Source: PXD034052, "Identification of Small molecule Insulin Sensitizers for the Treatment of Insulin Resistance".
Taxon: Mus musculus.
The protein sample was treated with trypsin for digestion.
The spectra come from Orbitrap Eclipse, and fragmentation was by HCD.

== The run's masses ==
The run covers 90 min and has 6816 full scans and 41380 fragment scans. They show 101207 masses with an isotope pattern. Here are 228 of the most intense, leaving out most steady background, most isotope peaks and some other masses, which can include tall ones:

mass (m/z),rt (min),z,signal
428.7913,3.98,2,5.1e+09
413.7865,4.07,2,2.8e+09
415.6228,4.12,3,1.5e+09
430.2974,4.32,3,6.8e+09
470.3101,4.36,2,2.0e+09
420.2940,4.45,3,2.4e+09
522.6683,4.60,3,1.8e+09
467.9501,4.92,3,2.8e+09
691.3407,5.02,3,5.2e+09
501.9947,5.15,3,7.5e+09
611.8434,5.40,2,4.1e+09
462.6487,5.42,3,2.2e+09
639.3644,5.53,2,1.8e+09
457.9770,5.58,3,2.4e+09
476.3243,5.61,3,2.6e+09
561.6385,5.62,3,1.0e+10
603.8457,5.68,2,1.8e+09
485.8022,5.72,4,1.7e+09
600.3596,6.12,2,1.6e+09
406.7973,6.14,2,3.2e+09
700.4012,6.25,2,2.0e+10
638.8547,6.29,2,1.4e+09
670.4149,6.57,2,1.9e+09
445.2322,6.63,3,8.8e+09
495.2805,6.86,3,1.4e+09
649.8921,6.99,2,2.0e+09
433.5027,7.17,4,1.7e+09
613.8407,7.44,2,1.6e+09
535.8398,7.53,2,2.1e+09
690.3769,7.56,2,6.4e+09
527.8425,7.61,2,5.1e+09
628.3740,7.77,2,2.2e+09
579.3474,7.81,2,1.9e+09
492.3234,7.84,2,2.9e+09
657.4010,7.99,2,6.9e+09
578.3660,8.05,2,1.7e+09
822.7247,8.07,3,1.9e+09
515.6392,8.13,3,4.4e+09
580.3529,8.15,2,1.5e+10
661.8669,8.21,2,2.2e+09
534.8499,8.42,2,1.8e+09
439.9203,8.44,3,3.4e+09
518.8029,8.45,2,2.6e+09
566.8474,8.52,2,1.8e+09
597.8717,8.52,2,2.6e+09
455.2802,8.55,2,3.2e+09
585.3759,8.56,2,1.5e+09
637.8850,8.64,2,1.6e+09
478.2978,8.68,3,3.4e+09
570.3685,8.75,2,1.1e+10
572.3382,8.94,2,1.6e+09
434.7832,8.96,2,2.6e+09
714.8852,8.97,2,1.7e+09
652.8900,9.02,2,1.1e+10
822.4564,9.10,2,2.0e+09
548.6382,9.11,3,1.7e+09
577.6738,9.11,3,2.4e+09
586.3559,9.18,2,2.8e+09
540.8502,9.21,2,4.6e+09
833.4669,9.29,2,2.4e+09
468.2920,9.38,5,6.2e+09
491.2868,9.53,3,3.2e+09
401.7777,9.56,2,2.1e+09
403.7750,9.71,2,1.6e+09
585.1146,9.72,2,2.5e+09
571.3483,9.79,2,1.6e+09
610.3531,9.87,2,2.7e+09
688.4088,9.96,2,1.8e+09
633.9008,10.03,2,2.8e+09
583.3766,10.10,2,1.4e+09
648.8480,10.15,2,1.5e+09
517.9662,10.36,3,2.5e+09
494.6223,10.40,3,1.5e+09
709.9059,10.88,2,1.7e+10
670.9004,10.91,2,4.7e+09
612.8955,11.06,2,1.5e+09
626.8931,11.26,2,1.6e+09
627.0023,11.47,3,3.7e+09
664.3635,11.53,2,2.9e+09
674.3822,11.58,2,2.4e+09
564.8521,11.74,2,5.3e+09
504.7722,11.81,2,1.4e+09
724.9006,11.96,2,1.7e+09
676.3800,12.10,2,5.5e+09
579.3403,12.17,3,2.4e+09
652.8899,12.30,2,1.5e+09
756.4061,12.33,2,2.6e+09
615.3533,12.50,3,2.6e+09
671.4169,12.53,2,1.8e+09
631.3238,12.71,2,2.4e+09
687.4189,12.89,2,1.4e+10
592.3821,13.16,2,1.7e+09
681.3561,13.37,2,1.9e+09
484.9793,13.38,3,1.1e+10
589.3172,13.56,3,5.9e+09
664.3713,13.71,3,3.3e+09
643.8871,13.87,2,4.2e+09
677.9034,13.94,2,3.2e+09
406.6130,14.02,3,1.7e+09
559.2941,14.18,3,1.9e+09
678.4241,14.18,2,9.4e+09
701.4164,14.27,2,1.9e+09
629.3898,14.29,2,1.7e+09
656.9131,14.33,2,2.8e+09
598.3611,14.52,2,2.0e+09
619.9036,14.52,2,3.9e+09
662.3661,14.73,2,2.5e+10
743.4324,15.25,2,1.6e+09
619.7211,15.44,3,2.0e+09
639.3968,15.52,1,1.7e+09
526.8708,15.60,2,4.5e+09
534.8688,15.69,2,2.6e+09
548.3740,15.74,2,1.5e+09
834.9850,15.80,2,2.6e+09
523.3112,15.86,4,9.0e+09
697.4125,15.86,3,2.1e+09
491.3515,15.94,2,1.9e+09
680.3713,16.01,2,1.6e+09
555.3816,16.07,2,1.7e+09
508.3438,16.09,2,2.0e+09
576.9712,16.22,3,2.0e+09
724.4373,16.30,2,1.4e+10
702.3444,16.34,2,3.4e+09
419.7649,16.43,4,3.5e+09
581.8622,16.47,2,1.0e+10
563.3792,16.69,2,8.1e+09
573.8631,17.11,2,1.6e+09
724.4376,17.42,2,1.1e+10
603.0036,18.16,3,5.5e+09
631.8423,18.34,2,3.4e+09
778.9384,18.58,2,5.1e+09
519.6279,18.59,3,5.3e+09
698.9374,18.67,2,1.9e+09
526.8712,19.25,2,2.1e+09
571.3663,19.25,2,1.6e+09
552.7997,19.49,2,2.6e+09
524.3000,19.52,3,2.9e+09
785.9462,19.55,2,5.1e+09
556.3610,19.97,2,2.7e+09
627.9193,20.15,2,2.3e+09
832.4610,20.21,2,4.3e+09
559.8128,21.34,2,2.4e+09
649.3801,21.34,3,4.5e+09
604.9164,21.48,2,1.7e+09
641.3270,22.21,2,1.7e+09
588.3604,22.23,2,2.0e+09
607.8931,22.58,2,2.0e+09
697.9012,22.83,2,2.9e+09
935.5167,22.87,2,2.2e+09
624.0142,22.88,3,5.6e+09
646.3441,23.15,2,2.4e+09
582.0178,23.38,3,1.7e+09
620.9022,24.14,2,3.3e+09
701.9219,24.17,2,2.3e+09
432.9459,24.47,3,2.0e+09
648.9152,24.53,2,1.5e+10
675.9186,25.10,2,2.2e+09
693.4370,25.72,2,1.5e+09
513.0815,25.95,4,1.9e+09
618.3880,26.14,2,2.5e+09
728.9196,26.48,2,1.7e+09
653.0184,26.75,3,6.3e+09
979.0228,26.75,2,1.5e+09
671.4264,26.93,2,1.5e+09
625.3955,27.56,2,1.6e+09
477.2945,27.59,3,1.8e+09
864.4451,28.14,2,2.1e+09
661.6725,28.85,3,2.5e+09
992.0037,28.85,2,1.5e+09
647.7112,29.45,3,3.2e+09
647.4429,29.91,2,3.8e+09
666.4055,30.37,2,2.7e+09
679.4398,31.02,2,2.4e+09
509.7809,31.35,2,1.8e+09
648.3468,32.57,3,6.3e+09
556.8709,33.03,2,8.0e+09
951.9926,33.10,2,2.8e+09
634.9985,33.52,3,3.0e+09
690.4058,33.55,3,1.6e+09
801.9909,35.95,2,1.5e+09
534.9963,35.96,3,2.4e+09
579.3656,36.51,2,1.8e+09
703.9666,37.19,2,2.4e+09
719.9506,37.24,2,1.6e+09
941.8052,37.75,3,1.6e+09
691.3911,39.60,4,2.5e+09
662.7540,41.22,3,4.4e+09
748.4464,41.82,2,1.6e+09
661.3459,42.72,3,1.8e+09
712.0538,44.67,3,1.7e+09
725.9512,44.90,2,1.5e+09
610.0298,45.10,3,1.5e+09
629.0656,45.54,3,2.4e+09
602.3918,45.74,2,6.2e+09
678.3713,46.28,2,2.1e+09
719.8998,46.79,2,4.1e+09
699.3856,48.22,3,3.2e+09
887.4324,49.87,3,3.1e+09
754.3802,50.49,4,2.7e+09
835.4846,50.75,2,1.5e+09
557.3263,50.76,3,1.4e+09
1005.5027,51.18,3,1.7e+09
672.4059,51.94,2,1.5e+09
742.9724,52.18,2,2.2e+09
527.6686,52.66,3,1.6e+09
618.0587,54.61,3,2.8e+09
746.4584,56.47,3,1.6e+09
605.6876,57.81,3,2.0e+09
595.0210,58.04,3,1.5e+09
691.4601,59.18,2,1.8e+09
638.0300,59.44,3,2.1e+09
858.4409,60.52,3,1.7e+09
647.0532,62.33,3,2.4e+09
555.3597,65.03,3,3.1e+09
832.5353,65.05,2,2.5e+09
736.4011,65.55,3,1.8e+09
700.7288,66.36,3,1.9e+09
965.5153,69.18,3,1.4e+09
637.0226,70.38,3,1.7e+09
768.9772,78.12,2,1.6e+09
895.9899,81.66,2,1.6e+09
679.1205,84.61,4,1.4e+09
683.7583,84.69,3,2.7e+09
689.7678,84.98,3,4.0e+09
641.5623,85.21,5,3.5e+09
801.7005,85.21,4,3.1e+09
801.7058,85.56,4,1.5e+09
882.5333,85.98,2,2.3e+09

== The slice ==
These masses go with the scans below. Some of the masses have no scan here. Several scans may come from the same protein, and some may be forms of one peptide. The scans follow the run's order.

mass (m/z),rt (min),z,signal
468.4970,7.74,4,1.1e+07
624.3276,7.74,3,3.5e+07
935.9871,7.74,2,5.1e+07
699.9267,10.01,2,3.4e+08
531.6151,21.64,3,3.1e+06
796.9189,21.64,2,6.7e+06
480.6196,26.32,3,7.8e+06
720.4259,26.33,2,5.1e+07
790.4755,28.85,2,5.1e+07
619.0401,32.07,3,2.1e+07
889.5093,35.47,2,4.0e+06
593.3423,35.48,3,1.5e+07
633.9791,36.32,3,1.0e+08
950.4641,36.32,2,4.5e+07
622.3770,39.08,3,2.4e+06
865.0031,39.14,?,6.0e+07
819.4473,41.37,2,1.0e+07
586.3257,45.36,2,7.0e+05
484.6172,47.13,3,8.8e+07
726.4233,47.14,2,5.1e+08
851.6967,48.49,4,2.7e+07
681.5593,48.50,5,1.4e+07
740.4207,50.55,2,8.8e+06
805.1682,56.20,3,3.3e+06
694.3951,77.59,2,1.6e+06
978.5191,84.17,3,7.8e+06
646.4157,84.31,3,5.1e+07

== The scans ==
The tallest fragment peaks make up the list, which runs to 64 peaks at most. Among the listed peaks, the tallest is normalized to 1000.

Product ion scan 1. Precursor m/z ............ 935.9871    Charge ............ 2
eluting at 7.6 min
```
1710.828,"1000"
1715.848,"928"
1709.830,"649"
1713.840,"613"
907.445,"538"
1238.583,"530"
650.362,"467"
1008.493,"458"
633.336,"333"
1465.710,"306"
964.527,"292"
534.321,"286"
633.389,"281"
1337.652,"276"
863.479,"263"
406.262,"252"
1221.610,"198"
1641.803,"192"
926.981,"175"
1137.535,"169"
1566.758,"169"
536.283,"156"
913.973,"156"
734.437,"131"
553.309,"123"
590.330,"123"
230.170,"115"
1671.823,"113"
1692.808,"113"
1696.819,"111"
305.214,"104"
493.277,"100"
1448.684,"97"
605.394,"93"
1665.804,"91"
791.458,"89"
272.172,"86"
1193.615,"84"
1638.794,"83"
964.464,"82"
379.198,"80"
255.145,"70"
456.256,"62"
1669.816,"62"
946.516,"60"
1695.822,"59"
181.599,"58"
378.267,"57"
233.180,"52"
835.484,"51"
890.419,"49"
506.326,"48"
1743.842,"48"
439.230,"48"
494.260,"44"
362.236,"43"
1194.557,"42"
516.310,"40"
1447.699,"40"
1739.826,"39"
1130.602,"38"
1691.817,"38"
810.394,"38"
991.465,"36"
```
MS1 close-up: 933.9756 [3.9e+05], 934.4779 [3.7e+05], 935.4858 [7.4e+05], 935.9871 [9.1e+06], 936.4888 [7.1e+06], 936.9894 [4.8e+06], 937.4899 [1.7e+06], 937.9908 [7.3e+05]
Call: (+304.21)-TQVTETPC(+57.02)PPPSPR
Chance of being right: 99%
Peak assignments:
272.17,y2
456.26,y4
553.31,y5
650.36,y6
810.39,y7
907.45,y8
1008.49,y9
1137.54,y10
1238.58,y11
1337.65,y12
1465.71,y13
406.26,b1
534.32,b2
633.39,b3
734.44,b4
863.48,b5
964.53,b6
1221.61,b8
255.15,y2-NH3
439.23,y4-NH3
536.28,y5-NH3
633.34,y6-NH3
890.42,y8-NH3
991.47,y9-NH3
1447.70,y13-H2O
1448.68,y13-NH3
516.31,b2-H2O
946.52,b6-H2O
378.27,a1
506.33,a2
605.39,a3
835.48,a5
1193.62,a8
926.98,precursor-H2O 2+
379.20,int. PPPS
305.21,tag ion

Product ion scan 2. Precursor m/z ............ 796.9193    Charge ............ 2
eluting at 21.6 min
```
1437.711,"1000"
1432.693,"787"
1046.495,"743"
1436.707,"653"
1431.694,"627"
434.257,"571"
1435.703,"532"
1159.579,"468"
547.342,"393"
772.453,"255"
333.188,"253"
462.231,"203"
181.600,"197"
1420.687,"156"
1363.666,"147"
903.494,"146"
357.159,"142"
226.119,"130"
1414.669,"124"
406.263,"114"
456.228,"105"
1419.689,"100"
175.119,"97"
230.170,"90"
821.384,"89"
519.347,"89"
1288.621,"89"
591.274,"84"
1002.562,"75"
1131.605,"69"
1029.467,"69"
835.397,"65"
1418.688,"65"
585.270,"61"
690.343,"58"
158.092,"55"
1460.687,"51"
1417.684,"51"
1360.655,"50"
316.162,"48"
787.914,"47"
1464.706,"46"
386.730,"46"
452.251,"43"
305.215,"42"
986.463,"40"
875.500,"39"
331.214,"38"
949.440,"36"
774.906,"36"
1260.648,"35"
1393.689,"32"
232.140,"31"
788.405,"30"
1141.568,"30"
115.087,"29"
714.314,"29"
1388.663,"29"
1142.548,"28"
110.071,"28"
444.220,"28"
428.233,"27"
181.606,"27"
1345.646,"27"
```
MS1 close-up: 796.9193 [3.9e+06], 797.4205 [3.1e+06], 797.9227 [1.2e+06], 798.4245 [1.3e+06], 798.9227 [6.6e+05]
Call: (+304.21)-ELPQMVEETGR
Chance of being right: 99%
Peak assignments:
175.12,y1
232.14,y2
333.19,y3
462.23,y4
591.27,y5
690.34,y6
821.38,y7
949.44,y8
1046.50,y9
1159.58,y10
434.26,b1
547.34,b2
772.45,b4
903.49,b5
1002.56,b6
1131.61,b7
1260.65,b8
158.09,y1-NH3
316.16,y3-NH3
444.22,y4-H2O
1029.47,y9-NH3
1141.57,y10-H2O
1142.55,y10-NH3
406.26,a1
519.35,a2
875.50,a5
787.91,precursor-H2O 2+
788.41,precursor-NH3 2+
226.12,int. PQ
357.16,int. PQM
456.23,int. PQMV
585.27,int. PQMVE
714.31,int. PQMVEE
305.22,tag ion

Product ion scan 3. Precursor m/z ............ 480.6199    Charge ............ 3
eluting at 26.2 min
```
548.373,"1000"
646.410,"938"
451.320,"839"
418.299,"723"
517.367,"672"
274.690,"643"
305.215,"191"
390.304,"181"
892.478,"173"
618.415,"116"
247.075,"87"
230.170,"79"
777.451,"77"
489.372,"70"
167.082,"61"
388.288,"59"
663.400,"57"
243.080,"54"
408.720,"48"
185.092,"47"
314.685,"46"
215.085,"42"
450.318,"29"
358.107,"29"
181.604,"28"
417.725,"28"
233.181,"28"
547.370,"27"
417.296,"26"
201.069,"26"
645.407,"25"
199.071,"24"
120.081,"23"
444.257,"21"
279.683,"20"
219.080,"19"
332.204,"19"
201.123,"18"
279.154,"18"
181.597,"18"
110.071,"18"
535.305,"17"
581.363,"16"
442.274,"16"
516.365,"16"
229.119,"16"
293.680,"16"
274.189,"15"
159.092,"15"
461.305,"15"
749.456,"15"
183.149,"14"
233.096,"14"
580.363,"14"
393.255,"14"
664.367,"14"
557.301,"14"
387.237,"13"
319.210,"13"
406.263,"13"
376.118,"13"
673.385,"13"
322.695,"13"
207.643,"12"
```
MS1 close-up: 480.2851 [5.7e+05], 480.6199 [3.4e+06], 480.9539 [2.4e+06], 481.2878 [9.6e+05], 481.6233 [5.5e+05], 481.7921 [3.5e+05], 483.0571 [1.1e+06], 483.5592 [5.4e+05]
Call: (+304.21)-LVEMDPK(+304.21)
Chance of being right: 98%
Peak assignments:
451.32,y1
548.37,y2
274.69,y2 2+
663.40,y3
332.20,y3 2+
418.30,b1
517.37,b2
646.41,b3
777.45,b4
892.48,b5
390.30,a1
489.37,a2
618.42,a3
749.46,a4
201.12,int. VE-CO
219.08,int. MD-CO
229.12,int. VE
247.08,int. MD
358.11,int. EMD-H2O
376.12,int. EMD
305.22,tag ion

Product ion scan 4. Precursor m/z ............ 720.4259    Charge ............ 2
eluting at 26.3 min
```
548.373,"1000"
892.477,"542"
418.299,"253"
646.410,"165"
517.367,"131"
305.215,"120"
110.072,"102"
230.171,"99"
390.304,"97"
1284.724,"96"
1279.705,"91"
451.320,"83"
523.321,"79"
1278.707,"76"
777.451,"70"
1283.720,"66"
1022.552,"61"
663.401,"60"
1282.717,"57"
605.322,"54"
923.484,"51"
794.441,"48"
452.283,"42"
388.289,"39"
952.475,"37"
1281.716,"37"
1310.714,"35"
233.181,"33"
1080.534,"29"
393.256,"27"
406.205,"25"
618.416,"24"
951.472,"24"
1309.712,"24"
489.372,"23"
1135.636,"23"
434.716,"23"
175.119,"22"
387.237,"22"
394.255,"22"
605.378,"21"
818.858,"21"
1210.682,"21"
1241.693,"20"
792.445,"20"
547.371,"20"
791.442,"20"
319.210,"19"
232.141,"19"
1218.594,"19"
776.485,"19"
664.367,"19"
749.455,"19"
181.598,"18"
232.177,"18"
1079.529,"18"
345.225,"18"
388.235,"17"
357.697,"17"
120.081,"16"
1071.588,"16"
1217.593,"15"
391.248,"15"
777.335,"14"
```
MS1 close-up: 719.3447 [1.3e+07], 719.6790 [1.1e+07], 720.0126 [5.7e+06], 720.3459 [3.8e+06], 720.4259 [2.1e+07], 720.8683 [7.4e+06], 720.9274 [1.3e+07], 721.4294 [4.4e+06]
Same neutral mass as scan 3, at another charge and at about the same time. Recurring here: that scan's b1, b2, b3, b4, b5, y1, y2 and y3.
Call: (+304.21)-LVEMDPK(+304.21)
Chance of being right: 99%
Peak assignments:
451.32,y1
548.37,y2
663.40,y3
794.44,y4
923.48,y5
1022.55,y6
418.30,b1
517.37,b2
646.41,b3
777.45,b4
892.48,b5
390.30,a1
489.37,a2
618.42,a3
749.46,a4
305.22,tag ion

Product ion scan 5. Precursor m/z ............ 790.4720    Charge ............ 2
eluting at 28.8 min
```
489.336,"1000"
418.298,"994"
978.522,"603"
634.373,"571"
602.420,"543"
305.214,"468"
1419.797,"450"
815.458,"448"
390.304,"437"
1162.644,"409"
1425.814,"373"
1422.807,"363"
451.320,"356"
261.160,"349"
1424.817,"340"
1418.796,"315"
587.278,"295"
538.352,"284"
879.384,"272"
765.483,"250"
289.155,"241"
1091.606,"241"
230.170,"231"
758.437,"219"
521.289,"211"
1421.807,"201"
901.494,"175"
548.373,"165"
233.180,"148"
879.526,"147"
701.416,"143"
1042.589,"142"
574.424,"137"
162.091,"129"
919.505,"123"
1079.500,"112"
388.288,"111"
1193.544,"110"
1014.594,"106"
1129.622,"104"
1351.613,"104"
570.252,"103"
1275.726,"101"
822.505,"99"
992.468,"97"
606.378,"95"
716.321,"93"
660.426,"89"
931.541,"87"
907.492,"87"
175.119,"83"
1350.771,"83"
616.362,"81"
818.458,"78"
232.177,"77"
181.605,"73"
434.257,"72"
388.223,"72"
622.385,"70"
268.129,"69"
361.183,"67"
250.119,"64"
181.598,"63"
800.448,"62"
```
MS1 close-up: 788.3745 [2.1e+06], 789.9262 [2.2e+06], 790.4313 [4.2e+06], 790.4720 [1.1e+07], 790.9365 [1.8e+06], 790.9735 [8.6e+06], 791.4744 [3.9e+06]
Call: (+304.21)-IAIYGGYSK(+304.21)
Chance of being right: 99%
Peak assignments:
451.32,y1
538.35,y2
701.42,y3
758.44,y4
815.46,y5
978.52,y6
1091.61,y7
1162.64,y8
418.30,b1
489.34,b2
602.42,b3
765.48,b4
822.51,b5
879.53,b6
1042.59,b7
1129.62,b8
390.30,a1
574.42,a3
1014.59,a7
305.21,tag ion

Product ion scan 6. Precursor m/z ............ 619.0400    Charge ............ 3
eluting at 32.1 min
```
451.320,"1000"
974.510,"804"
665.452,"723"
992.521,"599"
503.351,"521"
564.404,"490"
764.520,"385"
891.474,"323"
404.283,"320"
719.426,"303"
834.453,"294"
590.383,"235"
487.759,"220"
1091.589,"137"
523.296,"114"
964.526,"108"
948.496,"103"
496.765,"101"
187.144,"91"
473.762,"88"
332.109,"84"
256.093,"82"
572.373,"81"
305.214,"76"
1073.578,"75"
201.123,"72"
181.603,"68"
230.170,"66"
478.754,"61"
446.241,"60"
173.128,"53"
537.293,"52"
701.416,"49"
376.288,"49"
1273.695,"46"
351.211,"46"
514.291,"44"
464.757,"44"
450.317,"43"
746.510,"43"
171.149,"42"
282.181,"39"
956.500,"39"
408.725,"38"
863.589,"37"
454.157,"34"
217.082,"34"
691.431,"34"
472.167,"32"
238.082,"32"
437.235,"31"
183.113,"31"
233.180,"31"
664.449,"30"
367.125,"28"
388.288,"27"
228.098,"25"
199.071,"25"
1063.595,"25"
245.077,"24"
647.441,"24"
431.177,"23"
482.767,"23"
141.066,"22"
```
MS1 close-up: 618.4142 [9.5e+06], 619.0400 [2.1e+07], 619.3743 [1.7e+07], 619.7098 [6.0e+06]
Call: (+304.21)-VVSEDGTVVTIK(+304.21)
Chance of being right: 99%
Peak assignments:
451.32,y1
564.40,y2
665.45,y3
764.52,y4
863.59,y5
404.28,b1
503.35,b2
590.38,b3
719.43,b4
834.45,b5
891.47,b6
992.52,b7
1091.59,b8
647.44,y3-H2O
746.51,y4-H2O
572.37,b3-H2O
701.42,b4-H2O
974.51,b7-H2O
1073.58,b8-H2O
1273.70,b10-H2O
376.29,a1
691.43,a4
964.53,a7
1063.60,a8
173.13,int. TV-CO
183.11,int. TV-H2O
199.07,int. SE-H2O
201.12,int. TV
217.08,int. SE
245.08,int. ED
332.11,int. SED
431.18,int. VSED
305.21,tag ion

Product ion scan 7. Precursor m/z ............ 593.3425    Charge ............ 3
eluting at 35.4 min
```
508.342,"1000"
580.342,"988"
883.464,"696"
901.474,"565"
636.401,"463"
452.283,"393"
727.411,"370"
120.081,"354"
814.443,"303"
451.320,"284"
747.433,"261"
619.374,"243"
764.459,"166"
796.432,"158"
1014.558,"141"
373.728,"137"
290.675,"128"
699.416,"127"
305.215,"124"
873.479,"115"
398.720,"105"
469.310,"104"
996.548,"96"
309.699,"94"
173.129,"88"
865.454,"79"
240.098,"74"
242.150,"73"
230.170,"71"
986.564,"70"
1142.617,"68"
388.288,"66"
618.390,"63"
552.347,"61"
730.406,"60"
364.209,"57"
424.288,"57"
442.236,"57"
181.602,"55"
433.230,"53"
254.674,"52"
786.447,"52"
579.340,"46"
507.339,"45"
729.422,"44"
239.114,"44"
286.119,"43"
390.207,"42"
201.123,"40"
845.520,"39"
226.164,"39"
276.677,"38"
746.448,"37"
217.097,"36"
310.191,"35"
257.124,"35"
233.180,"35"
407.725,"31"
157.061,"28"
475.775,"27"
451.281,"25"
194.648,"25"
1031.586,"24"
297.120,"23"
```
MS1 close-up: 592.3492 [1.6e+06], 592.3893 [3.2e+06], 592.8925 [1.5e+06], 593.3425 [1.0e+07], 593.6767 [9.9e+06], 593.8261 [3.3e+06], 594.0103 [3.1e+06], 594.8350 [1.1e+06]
Call: (+304.21)-FQFSSLQQGK(+304.21)
Chance of being right: 99%
Peak assignments:
451.32,y1
226.16,y1 2+
508.34,y2
254.67,y2 2+
636.40,y3
764.46,y4
452.28,b1
580.34,b2
727.41,b3
814.44,b4
901.47,b5
1014.56,b6
1142.62,b7
618.39,y3-H2O
619.37,y3-NH3
310.19,y3-NH3 2+
746.45,y4-H2O
747.43,y4-NH3
796.43,b4-H2O
883.46,b5-H2O
996.55,b6-H2O
424.29,a1
552.35,a2
699.42,a3
786.45,a4
873.48,a5
986.56,a6
173.13,int. SL-CO
201.12,int. SL
242.15,int. LQ
257.12,int. QQ
120.08,immonium F
305.22,tag ion

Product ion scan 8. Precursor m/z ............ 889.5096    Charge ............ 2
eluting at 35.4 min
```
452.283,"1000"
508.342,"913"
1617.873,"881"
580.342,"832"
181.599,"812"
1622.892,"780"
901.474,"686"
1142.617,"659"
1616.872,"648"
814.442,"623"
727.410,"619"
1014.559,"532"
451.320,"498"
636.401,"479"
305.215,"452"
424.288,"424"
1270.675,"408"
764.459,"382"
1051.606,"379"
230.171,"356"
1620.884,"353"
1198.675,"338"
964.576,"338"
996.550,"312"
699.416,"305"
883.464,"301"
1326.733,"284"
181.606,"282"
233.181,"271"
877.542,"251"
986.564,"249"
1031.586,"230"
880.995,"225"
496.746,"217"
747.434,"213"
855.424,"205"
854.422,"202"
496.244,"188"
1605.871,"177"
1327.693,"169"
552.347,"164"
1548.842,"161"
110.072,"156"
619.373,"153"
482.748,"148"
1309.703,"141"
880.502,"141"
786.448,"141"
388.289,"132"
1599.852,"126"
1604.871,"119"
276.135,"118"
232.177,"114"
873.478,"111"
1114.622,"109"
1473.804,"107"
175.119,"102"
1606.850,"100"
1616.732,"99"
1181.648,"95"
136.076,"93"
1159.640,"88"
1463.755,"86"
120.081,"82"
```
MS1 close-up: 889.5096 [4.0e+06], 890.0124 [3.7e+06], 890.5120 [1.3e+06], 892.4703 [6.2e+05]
Same neutral mass as scan 7, in a different charge state and at about the same time. Recurring here: scan 7's b4, b5, b6, b7, y1, y2, y3 and y4.
Call: (+304.21)-FQFSSLQQGK(+304.21)
Chance of being right: 99%
Peak assignments:
451.32,y1
508.34,y2
636.40,y3
764.46,y4
877.54,y5
964.58,y6
1051.61,y7
1198.68,y8
1326.73,y9
452.28,b1
580.34,b2
727.41,b3
814.44,b4
901.47,b5
1014.56,b6
1142.62,b7
1270.68,b8
1327.69,b9
619.37,y3-NH3
747.43,y4-NH3
1181.65,y8-NH3
883.46,b5-H2O
996.55,b6-H2O
424.29,a1
552.35,a2
699.42,a3
786.45,a4
873.48,a5
986.56,a6
1114.62,a7
880.50,precursor-H2O 2+
881.00,precursor-NH3 2+
276.14,int. QF
120.08,immonium F
305.22,tag ion

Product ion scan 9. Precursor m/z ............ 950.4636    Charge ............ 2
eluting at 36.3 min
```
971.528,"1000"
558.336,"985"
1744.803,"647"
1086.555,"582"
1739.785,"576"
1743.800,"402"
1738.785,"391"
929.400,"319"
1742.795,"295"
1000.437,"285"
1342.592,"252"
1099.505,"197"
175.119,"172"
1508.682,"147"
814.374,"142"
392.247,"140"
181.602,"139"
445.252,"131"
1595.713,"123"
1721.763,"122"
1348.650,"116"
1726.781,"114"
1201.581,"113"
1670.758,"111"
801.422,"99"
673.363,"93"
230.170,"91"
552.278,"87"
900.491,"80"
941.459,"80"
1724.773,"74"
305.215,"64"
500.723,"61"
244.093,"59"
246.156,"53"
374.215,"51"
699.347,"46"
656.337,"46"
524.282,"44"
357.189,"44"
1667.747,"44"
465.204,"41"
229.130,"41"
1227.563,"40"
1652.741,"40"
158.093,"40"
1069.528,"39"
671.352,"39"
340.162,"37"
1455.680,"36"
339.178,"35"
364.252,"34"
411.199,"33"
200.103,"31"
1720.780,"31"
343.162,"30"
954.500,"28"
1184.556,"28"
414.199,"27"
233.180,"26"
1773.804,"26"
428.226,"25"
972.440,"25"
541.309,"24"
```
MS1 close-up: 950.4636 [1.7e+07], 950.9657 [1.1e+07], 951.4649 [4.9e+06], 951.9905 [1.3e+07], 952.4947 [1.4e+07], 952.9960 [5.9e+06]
Call: (+304.21)-SC(+57.02)FDDAVQDIAQAR
Chance of being right: 99%
Peak assignments:
175.12,y1
246.16,y2
374.22,y3
445.25,y4
558.34,y5
673.36,y6
801.42,y7
900.49,y8
971.53,y9
1086.56,y10
1201.58,y11
1348.65,y12
1508.68,y13
392.25,b1
552.28,b2
699.35,b3
814.37,b4
929.40,b5
1000.44,b6
1099.51,b7
1227.56,b8
1342.59,b9
1455.68,b10
158.09,y1-NH3
229.13,y2-NH3
357.19,y3-NH3
428.23,y4-NH3
541.31,y5-NH3
656.34,y6-NH3
954.50,y9-NH3
1069.53,y10-NH3
1184.56,y11-NH3
364.25,a1
524.28,a2
671.35,a3
972.44,a6
941.46,precursor-H2O 2+
200.10,int. AQ
244.09,int. QD
343.16,int. VQD
414.20,int. DAVQ
305.22,tag ion

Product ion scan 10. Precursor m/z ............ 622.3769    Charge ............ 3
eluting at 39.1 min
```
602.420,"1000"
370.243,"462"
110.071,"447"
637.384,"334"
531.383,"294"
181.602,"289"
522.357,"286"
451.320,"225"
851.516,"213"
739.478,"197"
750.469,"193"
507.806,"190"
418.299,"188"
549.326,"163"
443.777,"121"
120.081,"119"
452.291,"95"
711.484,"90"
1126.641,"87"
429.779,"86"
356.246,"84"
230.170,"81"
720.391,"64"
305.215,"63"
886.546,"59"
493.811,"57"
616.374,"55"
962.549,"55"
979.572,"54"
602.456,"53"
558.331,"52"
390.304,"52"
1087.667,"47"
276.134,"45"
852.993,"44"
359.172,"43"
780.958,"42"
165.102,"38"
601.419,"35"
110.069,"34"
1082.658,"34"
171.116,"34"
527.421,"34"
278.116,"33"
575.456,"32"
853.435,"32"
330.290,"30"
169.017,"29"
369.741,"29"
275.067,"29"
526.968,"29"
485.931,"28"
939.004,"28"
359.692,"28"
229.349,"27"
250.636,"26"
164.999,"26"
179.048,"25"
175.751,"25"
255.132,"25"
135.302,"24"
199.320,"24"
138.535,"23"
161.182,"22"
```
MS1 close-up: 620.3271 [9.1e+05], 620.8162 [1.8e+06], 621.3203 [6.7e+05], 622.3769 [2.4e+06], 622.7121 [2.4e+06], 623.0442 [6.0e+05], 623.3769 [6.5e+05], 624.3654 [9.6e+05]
Call: (+304.21)-LIAHFQTLDAK(+304.21)
Chance of being right: 99%
Peak assignments:
451.32,y1
522.36,y2
637.38,y3
750.47,y4
851.52,y5
979.57,y6
1126.64,y7
418.30,b1
531.38,b2
602.42,b3
739.48,b4
370.24,b4 2+
886.55,b5
443.78,b5 2+
507.81,b6 2+
558.33,b7 2+
962.55,y6-NH3
549.33,b7-H2O 2+
390.30,a1
711.48,a4
616.37,precursor-H2O 3+
276.13,int. FQ
110.07,immonium H
120.08,immonium F
305.22,tag ion

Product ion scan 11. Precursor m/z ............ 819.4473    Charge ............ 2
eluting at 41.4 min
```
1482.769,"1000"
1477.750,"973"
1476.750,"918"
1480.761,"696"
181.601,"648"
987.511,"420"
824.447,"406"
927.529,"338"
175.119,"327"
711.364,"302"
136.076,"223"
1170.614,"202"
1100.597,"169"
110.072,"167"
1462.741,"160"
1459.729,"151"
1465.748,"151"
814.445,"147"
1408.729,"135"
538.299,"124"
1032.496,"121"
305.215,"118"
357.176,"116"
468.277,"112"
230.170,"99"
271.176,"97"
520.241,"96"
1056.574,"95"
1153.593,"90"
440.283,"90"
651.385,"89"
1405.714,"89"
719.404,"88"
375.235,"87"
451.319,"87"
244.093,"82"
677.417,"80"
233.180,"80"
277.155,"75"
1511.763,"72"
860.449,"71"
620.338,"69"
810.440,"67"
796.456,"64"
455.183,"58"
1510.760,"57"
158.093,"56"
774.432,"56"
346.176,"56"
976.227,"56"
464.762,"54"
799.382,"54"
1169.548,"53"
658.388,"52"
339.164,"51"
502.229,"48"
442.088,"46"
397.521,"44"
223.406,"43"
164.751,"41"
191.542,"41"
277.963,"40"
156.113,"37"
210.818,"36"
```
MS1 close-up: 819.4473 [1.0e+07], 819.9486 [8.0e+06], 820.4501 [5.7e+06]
Call: (+304.21)-YNELYIYSIR
Chance of being right: 99%
Peak assignments:
175.12,y1
375.24,y3
538.30,y4
651.39,y5
814.45,y6
927.53,y7
1056.57,y8
1170.61,y9
468.28,b1
711.36,b3
824.45,b4
987.51,b5
1100.60,b6
158.09,y1-NH3
271.18,y2-NH3
1153.59,y9-NH3
440.28,a1
796.46,a4
810.44,precursor-H2O 2+
339.16,int. NEL-H2O
357.18,int. NEL
520.24,int. NELY
136.08,immonium Y
305.22,tag ion

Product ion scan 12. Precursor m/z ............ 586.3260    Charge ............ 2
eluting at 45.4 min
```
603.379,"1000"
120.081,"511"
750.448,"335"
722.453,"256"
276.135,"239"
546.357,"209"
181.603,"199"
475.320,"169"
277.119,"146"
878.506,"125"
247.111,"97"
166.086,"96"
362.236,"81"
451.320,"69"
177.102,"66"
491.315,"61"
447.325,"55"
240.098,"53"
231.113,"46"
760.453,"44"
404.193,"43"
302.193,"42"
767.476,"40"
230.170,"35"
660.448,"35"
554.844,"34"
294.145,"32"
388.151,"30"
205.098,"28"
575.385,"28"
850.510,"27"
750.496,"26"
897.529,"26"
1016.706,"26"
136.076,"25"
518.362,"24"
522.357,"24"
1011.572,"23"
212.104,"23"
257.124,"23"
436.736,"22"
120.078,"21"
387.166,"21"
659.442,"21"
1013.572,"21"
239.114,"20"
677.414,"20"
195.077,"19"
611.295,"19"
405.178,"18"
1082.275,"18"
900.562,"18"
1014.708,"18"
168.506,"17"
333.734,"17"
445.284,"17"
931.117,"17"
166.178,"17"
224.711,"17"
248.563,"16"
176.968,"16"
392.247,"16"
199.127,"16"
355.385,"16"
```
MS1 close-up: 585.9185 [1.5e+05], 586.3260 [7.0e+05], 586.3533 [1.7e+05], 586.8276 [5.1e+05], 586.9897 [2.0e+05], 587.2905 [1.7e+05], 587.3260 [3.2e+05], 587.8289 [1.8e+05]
Call: (+304.21)-GLAGFQQF
Chance of being right: 99%
Peak assignments:
166.09,y1
294.15,y2
362.24,b1
475.32,b2
546.36,b3
603.38,b4
750.45,b5
878.51,b6
276.14,y2-H2O
277.12,y2-NH3
404.19,y3-H2O
405.18,y3-NH3
447.33,a2
518.36,a3
575.39,a4
722.45,a5
850.51,a6
177.10,int. GF-CO
205.10,int. GF
257.12,int. QQ
120.08,immonium F

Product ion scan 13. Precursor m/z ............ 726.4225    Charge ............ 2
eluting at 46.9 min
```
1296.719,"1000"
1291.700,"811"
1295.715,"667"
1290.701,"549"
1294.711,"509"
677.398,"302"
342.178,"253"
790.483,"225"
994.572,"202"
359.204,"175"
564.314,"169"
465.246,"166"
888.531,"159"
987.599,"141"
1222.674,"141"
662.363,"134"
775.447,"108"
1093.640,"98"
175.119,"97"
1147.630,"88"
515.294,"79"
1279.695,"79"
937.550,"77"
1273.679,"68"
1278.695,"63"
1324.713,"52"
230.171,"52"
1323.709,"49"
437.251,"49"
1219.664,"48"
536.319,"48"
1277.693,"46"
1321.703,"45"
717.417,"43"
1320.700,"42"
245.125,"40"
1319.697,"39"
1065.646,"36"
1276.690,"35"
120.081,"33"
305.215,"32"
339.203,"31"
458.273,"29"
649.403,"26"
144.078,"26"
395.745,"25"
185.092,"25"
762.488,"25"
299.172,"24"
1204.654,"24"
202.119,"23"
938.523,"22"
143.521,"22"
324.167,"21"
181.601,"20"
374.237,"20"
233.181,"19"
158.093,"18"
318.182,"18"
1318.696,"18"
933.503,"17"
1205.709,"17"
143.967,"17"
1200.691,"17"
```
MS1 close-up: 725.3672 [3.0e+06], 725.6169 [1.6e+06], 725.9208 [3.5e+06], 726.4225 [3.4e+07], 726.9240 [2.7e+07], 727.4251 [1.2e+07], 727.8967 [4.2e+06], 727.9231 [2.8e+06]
Call: (+304.21)-C(+57.02)VLIFGVPSR
Chance of being right: 99%
Peak assignments:
175.12,y1
359.20,y3
458.27,y4
515.29,y5
662.36,y6
775.45,y7
888.53,y8
987.60,y9
465.25,b1
564.31,b2
677.40,b3
790.48,b4
937.55,b5
994.57,b6
1093.64,b7
158.09,y1-NH3
245.13,y2-NH3
342.18,y3-NH3
437.25,a1
536.32,a2
649.40,a3
762.49,a4
1065.65,a7
717.42,precursor-H2O 2+
318.18,int. IFG
120.08,immonium F
305.22,tag ion

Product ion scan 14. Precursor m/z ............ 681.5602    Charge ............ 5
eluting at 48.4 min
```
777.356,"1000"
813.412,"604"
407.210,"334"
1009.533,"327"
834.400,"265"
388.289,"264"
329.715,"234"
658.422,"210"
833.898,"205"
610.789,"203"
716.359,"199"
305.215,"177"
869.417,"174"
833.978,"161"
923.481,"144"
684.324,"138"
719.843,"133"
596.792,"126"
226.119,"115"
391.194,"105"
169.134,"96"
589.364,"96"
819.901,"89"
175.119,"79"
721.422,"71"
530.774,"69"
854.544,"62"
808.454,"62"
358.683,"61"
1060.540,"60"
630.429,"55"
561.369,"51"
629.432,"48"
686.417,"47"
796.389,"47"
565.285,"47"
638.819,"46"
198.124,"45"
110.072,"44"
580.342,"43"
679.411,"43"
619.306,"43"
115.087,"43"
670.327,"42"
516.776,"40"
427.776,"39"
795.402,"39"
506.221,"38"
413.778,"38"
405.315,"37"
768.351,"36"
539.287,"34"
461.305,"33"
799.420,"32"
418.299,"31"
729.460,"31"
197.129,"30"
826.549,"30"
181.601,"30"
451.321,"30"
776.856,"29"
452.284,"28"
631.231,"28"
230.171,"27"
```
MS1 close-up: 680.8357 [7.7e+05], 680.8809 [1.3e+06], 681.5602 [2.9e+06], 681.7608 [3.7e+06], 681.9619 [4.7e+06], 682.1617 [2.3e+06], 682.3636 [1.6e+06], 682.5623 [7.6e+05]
Call: (+304.21)-FQVEDHC(+57.02)FADLAPQK(+304.21)PVPPLDTDR
Chance of being right: 99%
Peak assignments:
175.12,y1
391.19,y3
506.22,y4
619.31,y5
716.36,y6
358.68,y6 2+
813.41,y7
407.21,y7 2+
1009.53,y9
721.42,y10 2+
833.98,y12 2+
452.28,b1
580.34,b2
679.41,b3
808.45,b4
923.48,b5
1060.54,b6
530.77,b6 2+
610.79,b7 2+
684.32,b8 2+
719.84,b9 2+
777.36,b10 2+
833.90,b11 2+
869.42,b12 2+
795.40,y7-H2O
796.39,y7-NH3
768.35,b10-H2O 2+
169.13,int. PV-CO
197.13,int. PV
198.12,int. PQ-CO
226.12,int. PQ
561.37,int. QK(+304.21)
629.43,int. K(+304.21)PV
658.42,int. PQK(+304.21)
729.46,int. APQK(+304.21)
854.54,int. PQK(+304.21)PV
110.07,immonium H
305.22,tag ion
834.40,b11 2+ 13C

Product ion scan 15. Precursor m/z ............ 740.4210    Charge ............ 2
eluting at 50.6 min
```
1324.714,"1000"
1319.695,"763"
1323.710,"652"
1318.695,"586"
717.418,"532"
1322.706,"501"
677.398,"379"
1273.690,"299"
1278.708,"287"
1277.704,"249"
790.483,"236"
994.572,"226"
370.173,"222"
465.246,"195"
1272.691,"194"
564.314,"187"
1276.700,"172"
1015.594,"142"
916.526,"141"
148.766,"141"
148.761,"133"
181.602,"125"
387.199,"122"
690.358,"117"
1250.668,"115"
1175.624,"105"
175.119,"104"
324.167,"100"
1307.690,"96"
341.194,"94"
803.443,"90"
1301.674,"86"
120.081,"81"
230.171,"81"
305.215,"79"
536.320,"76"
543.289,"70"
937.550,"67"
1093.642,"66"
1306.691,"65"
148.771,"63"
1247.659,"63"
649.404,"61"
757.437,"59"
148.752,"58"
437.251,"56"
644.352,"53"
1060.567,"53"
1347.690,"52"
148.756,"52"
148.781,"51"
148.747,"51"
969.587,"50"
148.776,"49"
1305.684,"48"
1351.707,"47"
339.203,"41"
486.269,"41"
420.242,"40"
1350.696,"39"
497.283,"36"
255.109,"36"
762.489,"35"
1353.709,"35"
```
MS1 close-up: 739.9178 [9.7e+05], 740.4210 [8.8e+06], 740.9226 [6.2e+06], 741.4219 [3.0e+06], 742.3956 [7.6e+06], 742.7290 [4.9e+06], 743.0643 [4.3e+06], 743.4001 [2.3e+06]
Relative to scan 13, the neutral mass is about 28.00 Da heavier. Recurring here: scan 13's b1, b2, b3, b4, b5, b6, b7 and y1. Moved by the same mass: that scan's y3 to 387.20, y4 to 486.27, y5 to 543.29, y6 to 690.36, y7 to 803.44.
Call: (+304.21)-C(+57.02)VLIFGVPS(+27.99)R
Chance of being right: 90%
Peak assignments:
175.12,y1
387.20,y3
486.27,y4
543.29,y5
690.36,y6
803.44,y7
916.53,y8
1015.59,y9
465.25,b1
564.31,b2
677.40,b3
790.48,b4
937.55,b5
994.57,b6
1093.64,b7
370.17,y3-NH3
437.25,a1
536.32,a2
649.40,a3
762.49,a4
120.08,immonium F
305.22,tag ion

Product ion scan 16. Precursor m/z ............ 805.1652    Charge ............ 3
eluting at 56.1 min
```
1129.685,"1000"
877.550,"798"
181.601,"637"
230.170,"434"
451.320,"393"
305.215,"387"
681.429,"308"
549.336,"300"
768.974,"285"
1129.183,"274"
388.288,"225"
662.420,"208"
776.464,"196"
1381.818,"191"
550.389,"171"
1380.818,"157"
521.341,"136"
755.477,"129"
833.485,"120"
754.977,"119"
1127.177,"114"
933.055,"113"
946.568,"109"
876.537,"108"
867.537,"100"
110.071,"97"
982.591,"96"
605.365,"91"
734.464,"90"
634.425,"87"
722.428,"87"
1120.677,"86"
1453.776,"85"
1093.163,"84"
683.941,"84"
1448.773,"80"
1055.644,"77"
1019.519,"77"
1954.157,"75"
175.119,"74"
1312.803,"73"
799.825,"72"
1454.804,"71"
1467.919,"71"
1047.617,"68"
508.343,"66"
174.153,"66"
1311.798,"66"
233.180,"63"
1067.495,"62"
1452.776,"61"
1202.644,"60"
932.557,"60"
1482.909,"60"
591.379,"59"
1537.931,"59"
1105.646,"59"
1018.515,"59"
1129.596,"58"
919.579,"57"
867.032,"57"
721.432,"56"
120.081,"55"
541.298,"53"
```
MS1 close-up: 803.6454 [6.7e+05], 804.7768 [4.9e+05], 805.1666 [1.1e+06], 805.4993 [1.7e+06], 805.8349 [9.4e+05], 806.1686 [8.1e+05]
Call: (+304.21)-PFLNGLTGK(+304.21)PVMVK(+304.21)
Chance of being right: 99%
Peak assignments:
451.32,y1
550.39,y2
681.43,y3
877.55,y5
683.94,y7 2+
1467.92,y8
734.46,y8 2+
876.54,y11 2+
549.34,b2
662.42,b3
776.46,b4
833.49,b5
946.57,b6
1047.62,b7
768.97,b9 2+
867.03,b11 2+
932.56,b12 2+
867.54,y11-H2O 2+
521.34,a2
634.43,a3
591.38,int. TGK(+304.21)
120.08,immonium F
305.22,tag ion
933.06,b12 2+ 13C

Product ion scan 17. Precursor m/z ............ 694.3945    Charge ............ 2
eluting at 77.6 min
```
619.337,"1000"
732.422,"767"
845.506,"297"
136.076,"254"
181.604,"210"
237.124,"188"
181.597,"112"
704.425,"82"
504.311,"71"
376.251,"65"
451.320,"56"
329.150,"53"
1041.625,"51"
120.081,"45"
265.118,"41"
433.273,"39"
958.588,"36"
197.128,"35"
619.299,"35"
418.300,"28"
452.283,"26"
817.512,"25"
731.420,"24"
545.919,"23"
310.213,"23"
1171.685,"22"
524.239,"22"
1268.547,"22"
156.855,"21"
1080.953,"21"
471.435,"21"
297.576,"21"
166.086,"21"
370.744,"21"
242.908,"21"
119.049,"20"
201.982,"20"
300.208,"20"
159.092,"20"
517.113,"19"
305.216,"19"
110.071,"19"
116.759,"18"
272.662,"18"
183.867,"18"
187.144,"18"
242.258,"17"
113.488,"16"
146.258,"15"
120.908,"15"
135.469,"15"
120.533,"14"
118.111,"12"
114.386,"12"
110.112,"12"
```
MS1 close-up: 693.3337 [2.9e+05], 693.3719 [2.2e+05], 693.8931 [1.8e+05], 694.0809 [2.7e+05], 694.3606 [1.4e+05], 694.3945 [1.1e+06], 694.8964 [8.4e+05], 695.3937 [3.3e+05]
Call: (+304.21)-AGADIIITYF
Chance of being right: 99%
Peak assignments:
166.09,y1
329.15,y2
376.25,b1
433.27,b2
504.31,b3
619.34,b4
732.42,b5
845.51,b6
958.59,b7
1041.63,b8-H2O
704.43,a5
817.51,a6
237.12,int. TY-CO
265.12,int. TY
120.08,immonium F
136.08,immonium Y
305.22,tag ion

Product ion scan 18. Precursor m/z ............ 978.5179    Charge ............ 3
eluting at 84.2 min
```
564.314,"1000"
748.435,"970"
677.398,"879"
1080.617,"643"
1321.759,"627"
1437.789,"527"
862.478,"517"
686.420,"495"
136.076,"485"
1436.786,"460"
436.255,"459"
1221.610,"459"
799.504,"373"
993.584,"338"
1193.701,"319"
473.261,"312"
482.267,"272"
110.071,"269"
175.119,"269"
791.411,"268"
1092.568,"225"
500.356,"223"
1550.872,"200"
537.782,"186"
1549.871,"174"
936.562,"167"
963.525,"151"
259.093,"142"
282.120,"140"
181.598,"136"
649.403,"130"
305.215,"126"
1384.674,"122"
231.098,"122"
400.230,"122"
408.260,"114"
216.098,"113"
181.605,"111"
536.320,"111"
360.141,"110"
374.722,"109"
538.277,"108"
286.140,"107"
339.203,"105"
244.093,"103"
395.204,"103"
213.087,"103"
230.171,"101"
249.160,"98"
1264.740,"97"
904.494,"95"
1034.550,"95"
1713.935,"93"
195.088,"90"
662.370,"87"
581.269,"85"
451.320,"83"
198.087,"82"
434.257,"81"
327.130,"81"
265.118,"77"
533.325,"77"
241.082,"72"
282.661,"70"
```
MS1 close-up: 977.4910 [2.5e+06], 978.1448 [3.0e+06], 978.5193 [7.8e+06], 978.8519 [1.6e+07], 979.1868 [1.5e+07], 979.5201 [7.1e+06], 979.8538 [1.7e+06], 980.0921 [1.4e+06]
Call: (+304.21)-MQLANTEEYIDGALSGHLGEVLIR
Chance of being right: 99%
Peak assignments:
175.12,y1
500.36,y4
686.42,y6
799.50,y7
936.56,y8
993.58,y9
1080.62,y10
1193.70,y11
1264.74,y12
1321.76,y13
1436.79,y14
1549.87,y15
436.26,b1
564.31,b2
677.40,b3
748.44,b4
862.48,b5
963.53,b6
1092.57,b7
1221.61,b8
1384.67,b9
408.26,a1
536.32,a2
649.40,a3
195.09,int. GH
198.09,int. NT-H2O
213.09,int. TE-H2O
216.10,int. NT
231.10,int. TE
241.08,int. EE-H2O
244.09,int. DGA
259.09,int. EE
282.12,int. SGH
286.14,int. IDG
360.14,int. TEE
395.20,int. LSGH
110.07,immonium H
136.08,immonium Y
305.22,tag ion
1437.79,y14 13C
1550.87,y15 13C

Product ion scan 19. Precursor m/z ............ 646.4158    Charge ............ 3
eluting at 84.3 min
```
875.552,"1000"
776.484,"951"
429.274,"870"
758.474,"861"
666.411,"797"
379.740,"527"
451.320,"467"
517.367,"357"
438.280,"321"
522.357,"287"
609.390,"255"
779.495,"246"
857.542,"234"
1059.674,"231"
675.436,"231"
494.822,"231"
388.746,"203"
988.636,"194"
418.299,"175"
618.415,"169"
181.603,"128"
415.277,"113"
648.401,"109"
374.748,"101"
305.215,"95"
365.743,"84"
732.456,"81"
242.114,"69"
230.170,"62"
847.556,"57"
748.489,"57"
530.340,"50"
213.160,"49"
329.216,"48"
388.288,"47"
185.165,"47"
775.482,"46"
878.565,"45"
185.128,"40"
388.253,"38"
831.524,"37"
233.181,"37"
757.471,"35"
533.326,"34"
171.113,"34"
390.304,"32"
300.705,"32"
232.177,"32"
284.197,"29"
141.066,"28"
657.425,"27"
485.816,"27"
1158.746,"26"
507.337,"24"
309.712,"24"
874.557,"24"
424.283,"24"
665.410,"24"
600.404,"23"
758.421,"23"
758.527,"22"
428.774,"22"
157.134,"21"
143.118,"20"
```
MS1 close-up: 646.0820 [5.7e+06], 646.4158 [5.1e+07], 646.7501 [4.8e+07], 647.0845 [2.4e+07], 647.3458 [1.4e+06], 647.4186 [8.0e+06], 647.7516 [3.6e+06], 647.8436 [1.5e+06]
Call: (+304.21)-LVTGTVLAVLGSAK(+304.21)
Chance of being right: 99%
Peak assignments:
451.32,y1
522.36,y2
609.39,y3
666.41,y4
779.50,y5
878.57,y6
418.30,b1
517.37,b2
618.42,b3
675.44,b4
776.48,b5
875.55,b6
988.64,b7
1059.67,b8
1158.75,b9
648.40,y4-H2O
600.40,b3-H2O
657.43,b4-H2O
758.47,b5-H2O
857.54,b6-H2O
390.30,a1
748.49,a5
847.56,a6
143.12,int. AV-CO
157.13,int. LA-CO
171.11,int. AV
185.13,int. LA
185.17,int. VL-CO
213.16,int. VL
284.20,int. VLA
305.22,tag ion

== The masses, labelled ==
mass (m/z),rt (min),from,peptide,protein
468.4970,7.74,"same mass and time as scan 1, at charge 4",(+304.21)-TQVTETPC(+57.02)PPPSPR,Klhdc4
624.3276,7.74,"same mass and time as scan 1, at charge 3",(+304.21)-TQVTETPC(+57.02)PPPSPR,Klhdc4
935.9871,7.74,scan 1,(+304.21)-TQVTETPC(+57.02)PPPSPR,Klhdc4
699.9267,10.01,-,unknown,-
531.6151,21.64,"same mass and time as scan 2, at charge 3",(+304.21)-ELPQMVEETGR,Ddx11
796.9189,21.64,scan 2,(+304.21)-ELPQMVEETGR,Ddx11
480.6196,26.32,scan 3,(+304.21)-LVEMDPK(+304.21),Klhdc4
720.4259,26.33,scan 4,(+304.21)-LVEMDPK(+304.21),Klhdc4
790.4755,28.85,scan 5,(+304.21)-IAIYGGYSK(+304.21),Klhdc4
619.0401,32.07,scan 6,(+304.21)-VVSEDGTVVTIK(+304.21),Klhdc4
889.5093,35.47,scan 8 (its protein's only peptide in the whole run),(+304.21)-FQFSSLQQGK(+304.21),Mfsd10 (rests on one peptide)
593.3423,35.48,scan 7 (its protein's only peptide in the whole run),(+304.21)-FQFSSLQQGK(+304.21),Mfsd10 (rests on one peptide)
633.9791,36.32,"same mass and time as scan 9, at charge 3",(+304.21)-SC(+57.02)FDDAVQDIAQAR,Klhdc4
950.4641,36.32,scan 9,(+304.21)-SC(+57.02)FDDAVQDIAQAR,Klhdc4
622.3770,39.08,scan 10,(+304.21)-LIAHFQTLDAK(+304.21),Klhdc4
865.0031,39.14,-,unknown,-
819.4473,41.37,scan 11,(+304.21)-YNELYIYSIR,Klhdc4
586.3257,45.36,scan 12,(+304.21)-GLAGFQQF,Ddx11
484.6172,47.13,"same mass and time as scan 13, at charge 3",(+304.21)-C(+57.02)VLIFGVPSR,Alad
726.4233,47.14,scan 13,(+304.21)-C(+57.02)VLIFGVPSR,Alad
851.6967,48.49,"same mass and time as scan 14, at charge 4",(+304.21)-FQVEDHC(+57.02)FADLAPQK(+304.21)PVPPLDTDR,Pold2
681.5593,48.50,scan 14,(+304.21)-FQVEDHC(+57.02)FADLAPQK(+304.21)PVPPLDTDR,Pold2
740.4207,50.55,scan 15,(+304.21)-C(+57.02)VLIFGVPS(+27.99)R,Alad
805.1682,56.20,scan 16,(+304.21)-PFLNGLTGK(+304.21)PVMVK(+304.21),Snrpf
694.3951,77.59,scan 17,(+304.21)-AGADIIITYF,Alad
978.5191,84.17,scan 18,(+304.21)-MQLANTEEYIDGALSGHLGEVLIR,Snrpf
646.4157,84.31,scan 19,(+304.21)-LVTGTVLAVLGSAK(+304.21),Pold2

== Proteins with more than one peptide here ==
- Scans 1, 3, 4, 5, 6, 9, 10 and 11: 7 peptides of Kelch domain-containing protein 4 (Klhdc4, Q921I2). These scans cover residues 39-49, 51-64, 94-103, 244-252, 388-399, 477-483 and 570-583 of its 584 residues.
- Scans 2 and 12: 2 peptides of ATP-dependent DNA helicase DDX11 (Ddx11, Q6AXC6). These scans cover residues 527-534 and 678-688 of its 906 residues.
- Scans 13, 15 and 17: 2 peptides of Delta-aminolevulinic acid dehydratase (Alad, P10518). These scans cover residues 75-84 and 310-319 of its 330 residues.
- Scans 14 and 19: 2 peptides of DNA polymerase delta subunit 2 (Pold2, O35654). These scans cover residues 153-166 and 171-194 of its 469 residues.
- Scans 16 and 18: 2 peptides of Small nuclear ribonucleoprotein F (Snrpf, P62307). These scans cover residues 9-22 and 42-65 of its 86 residues.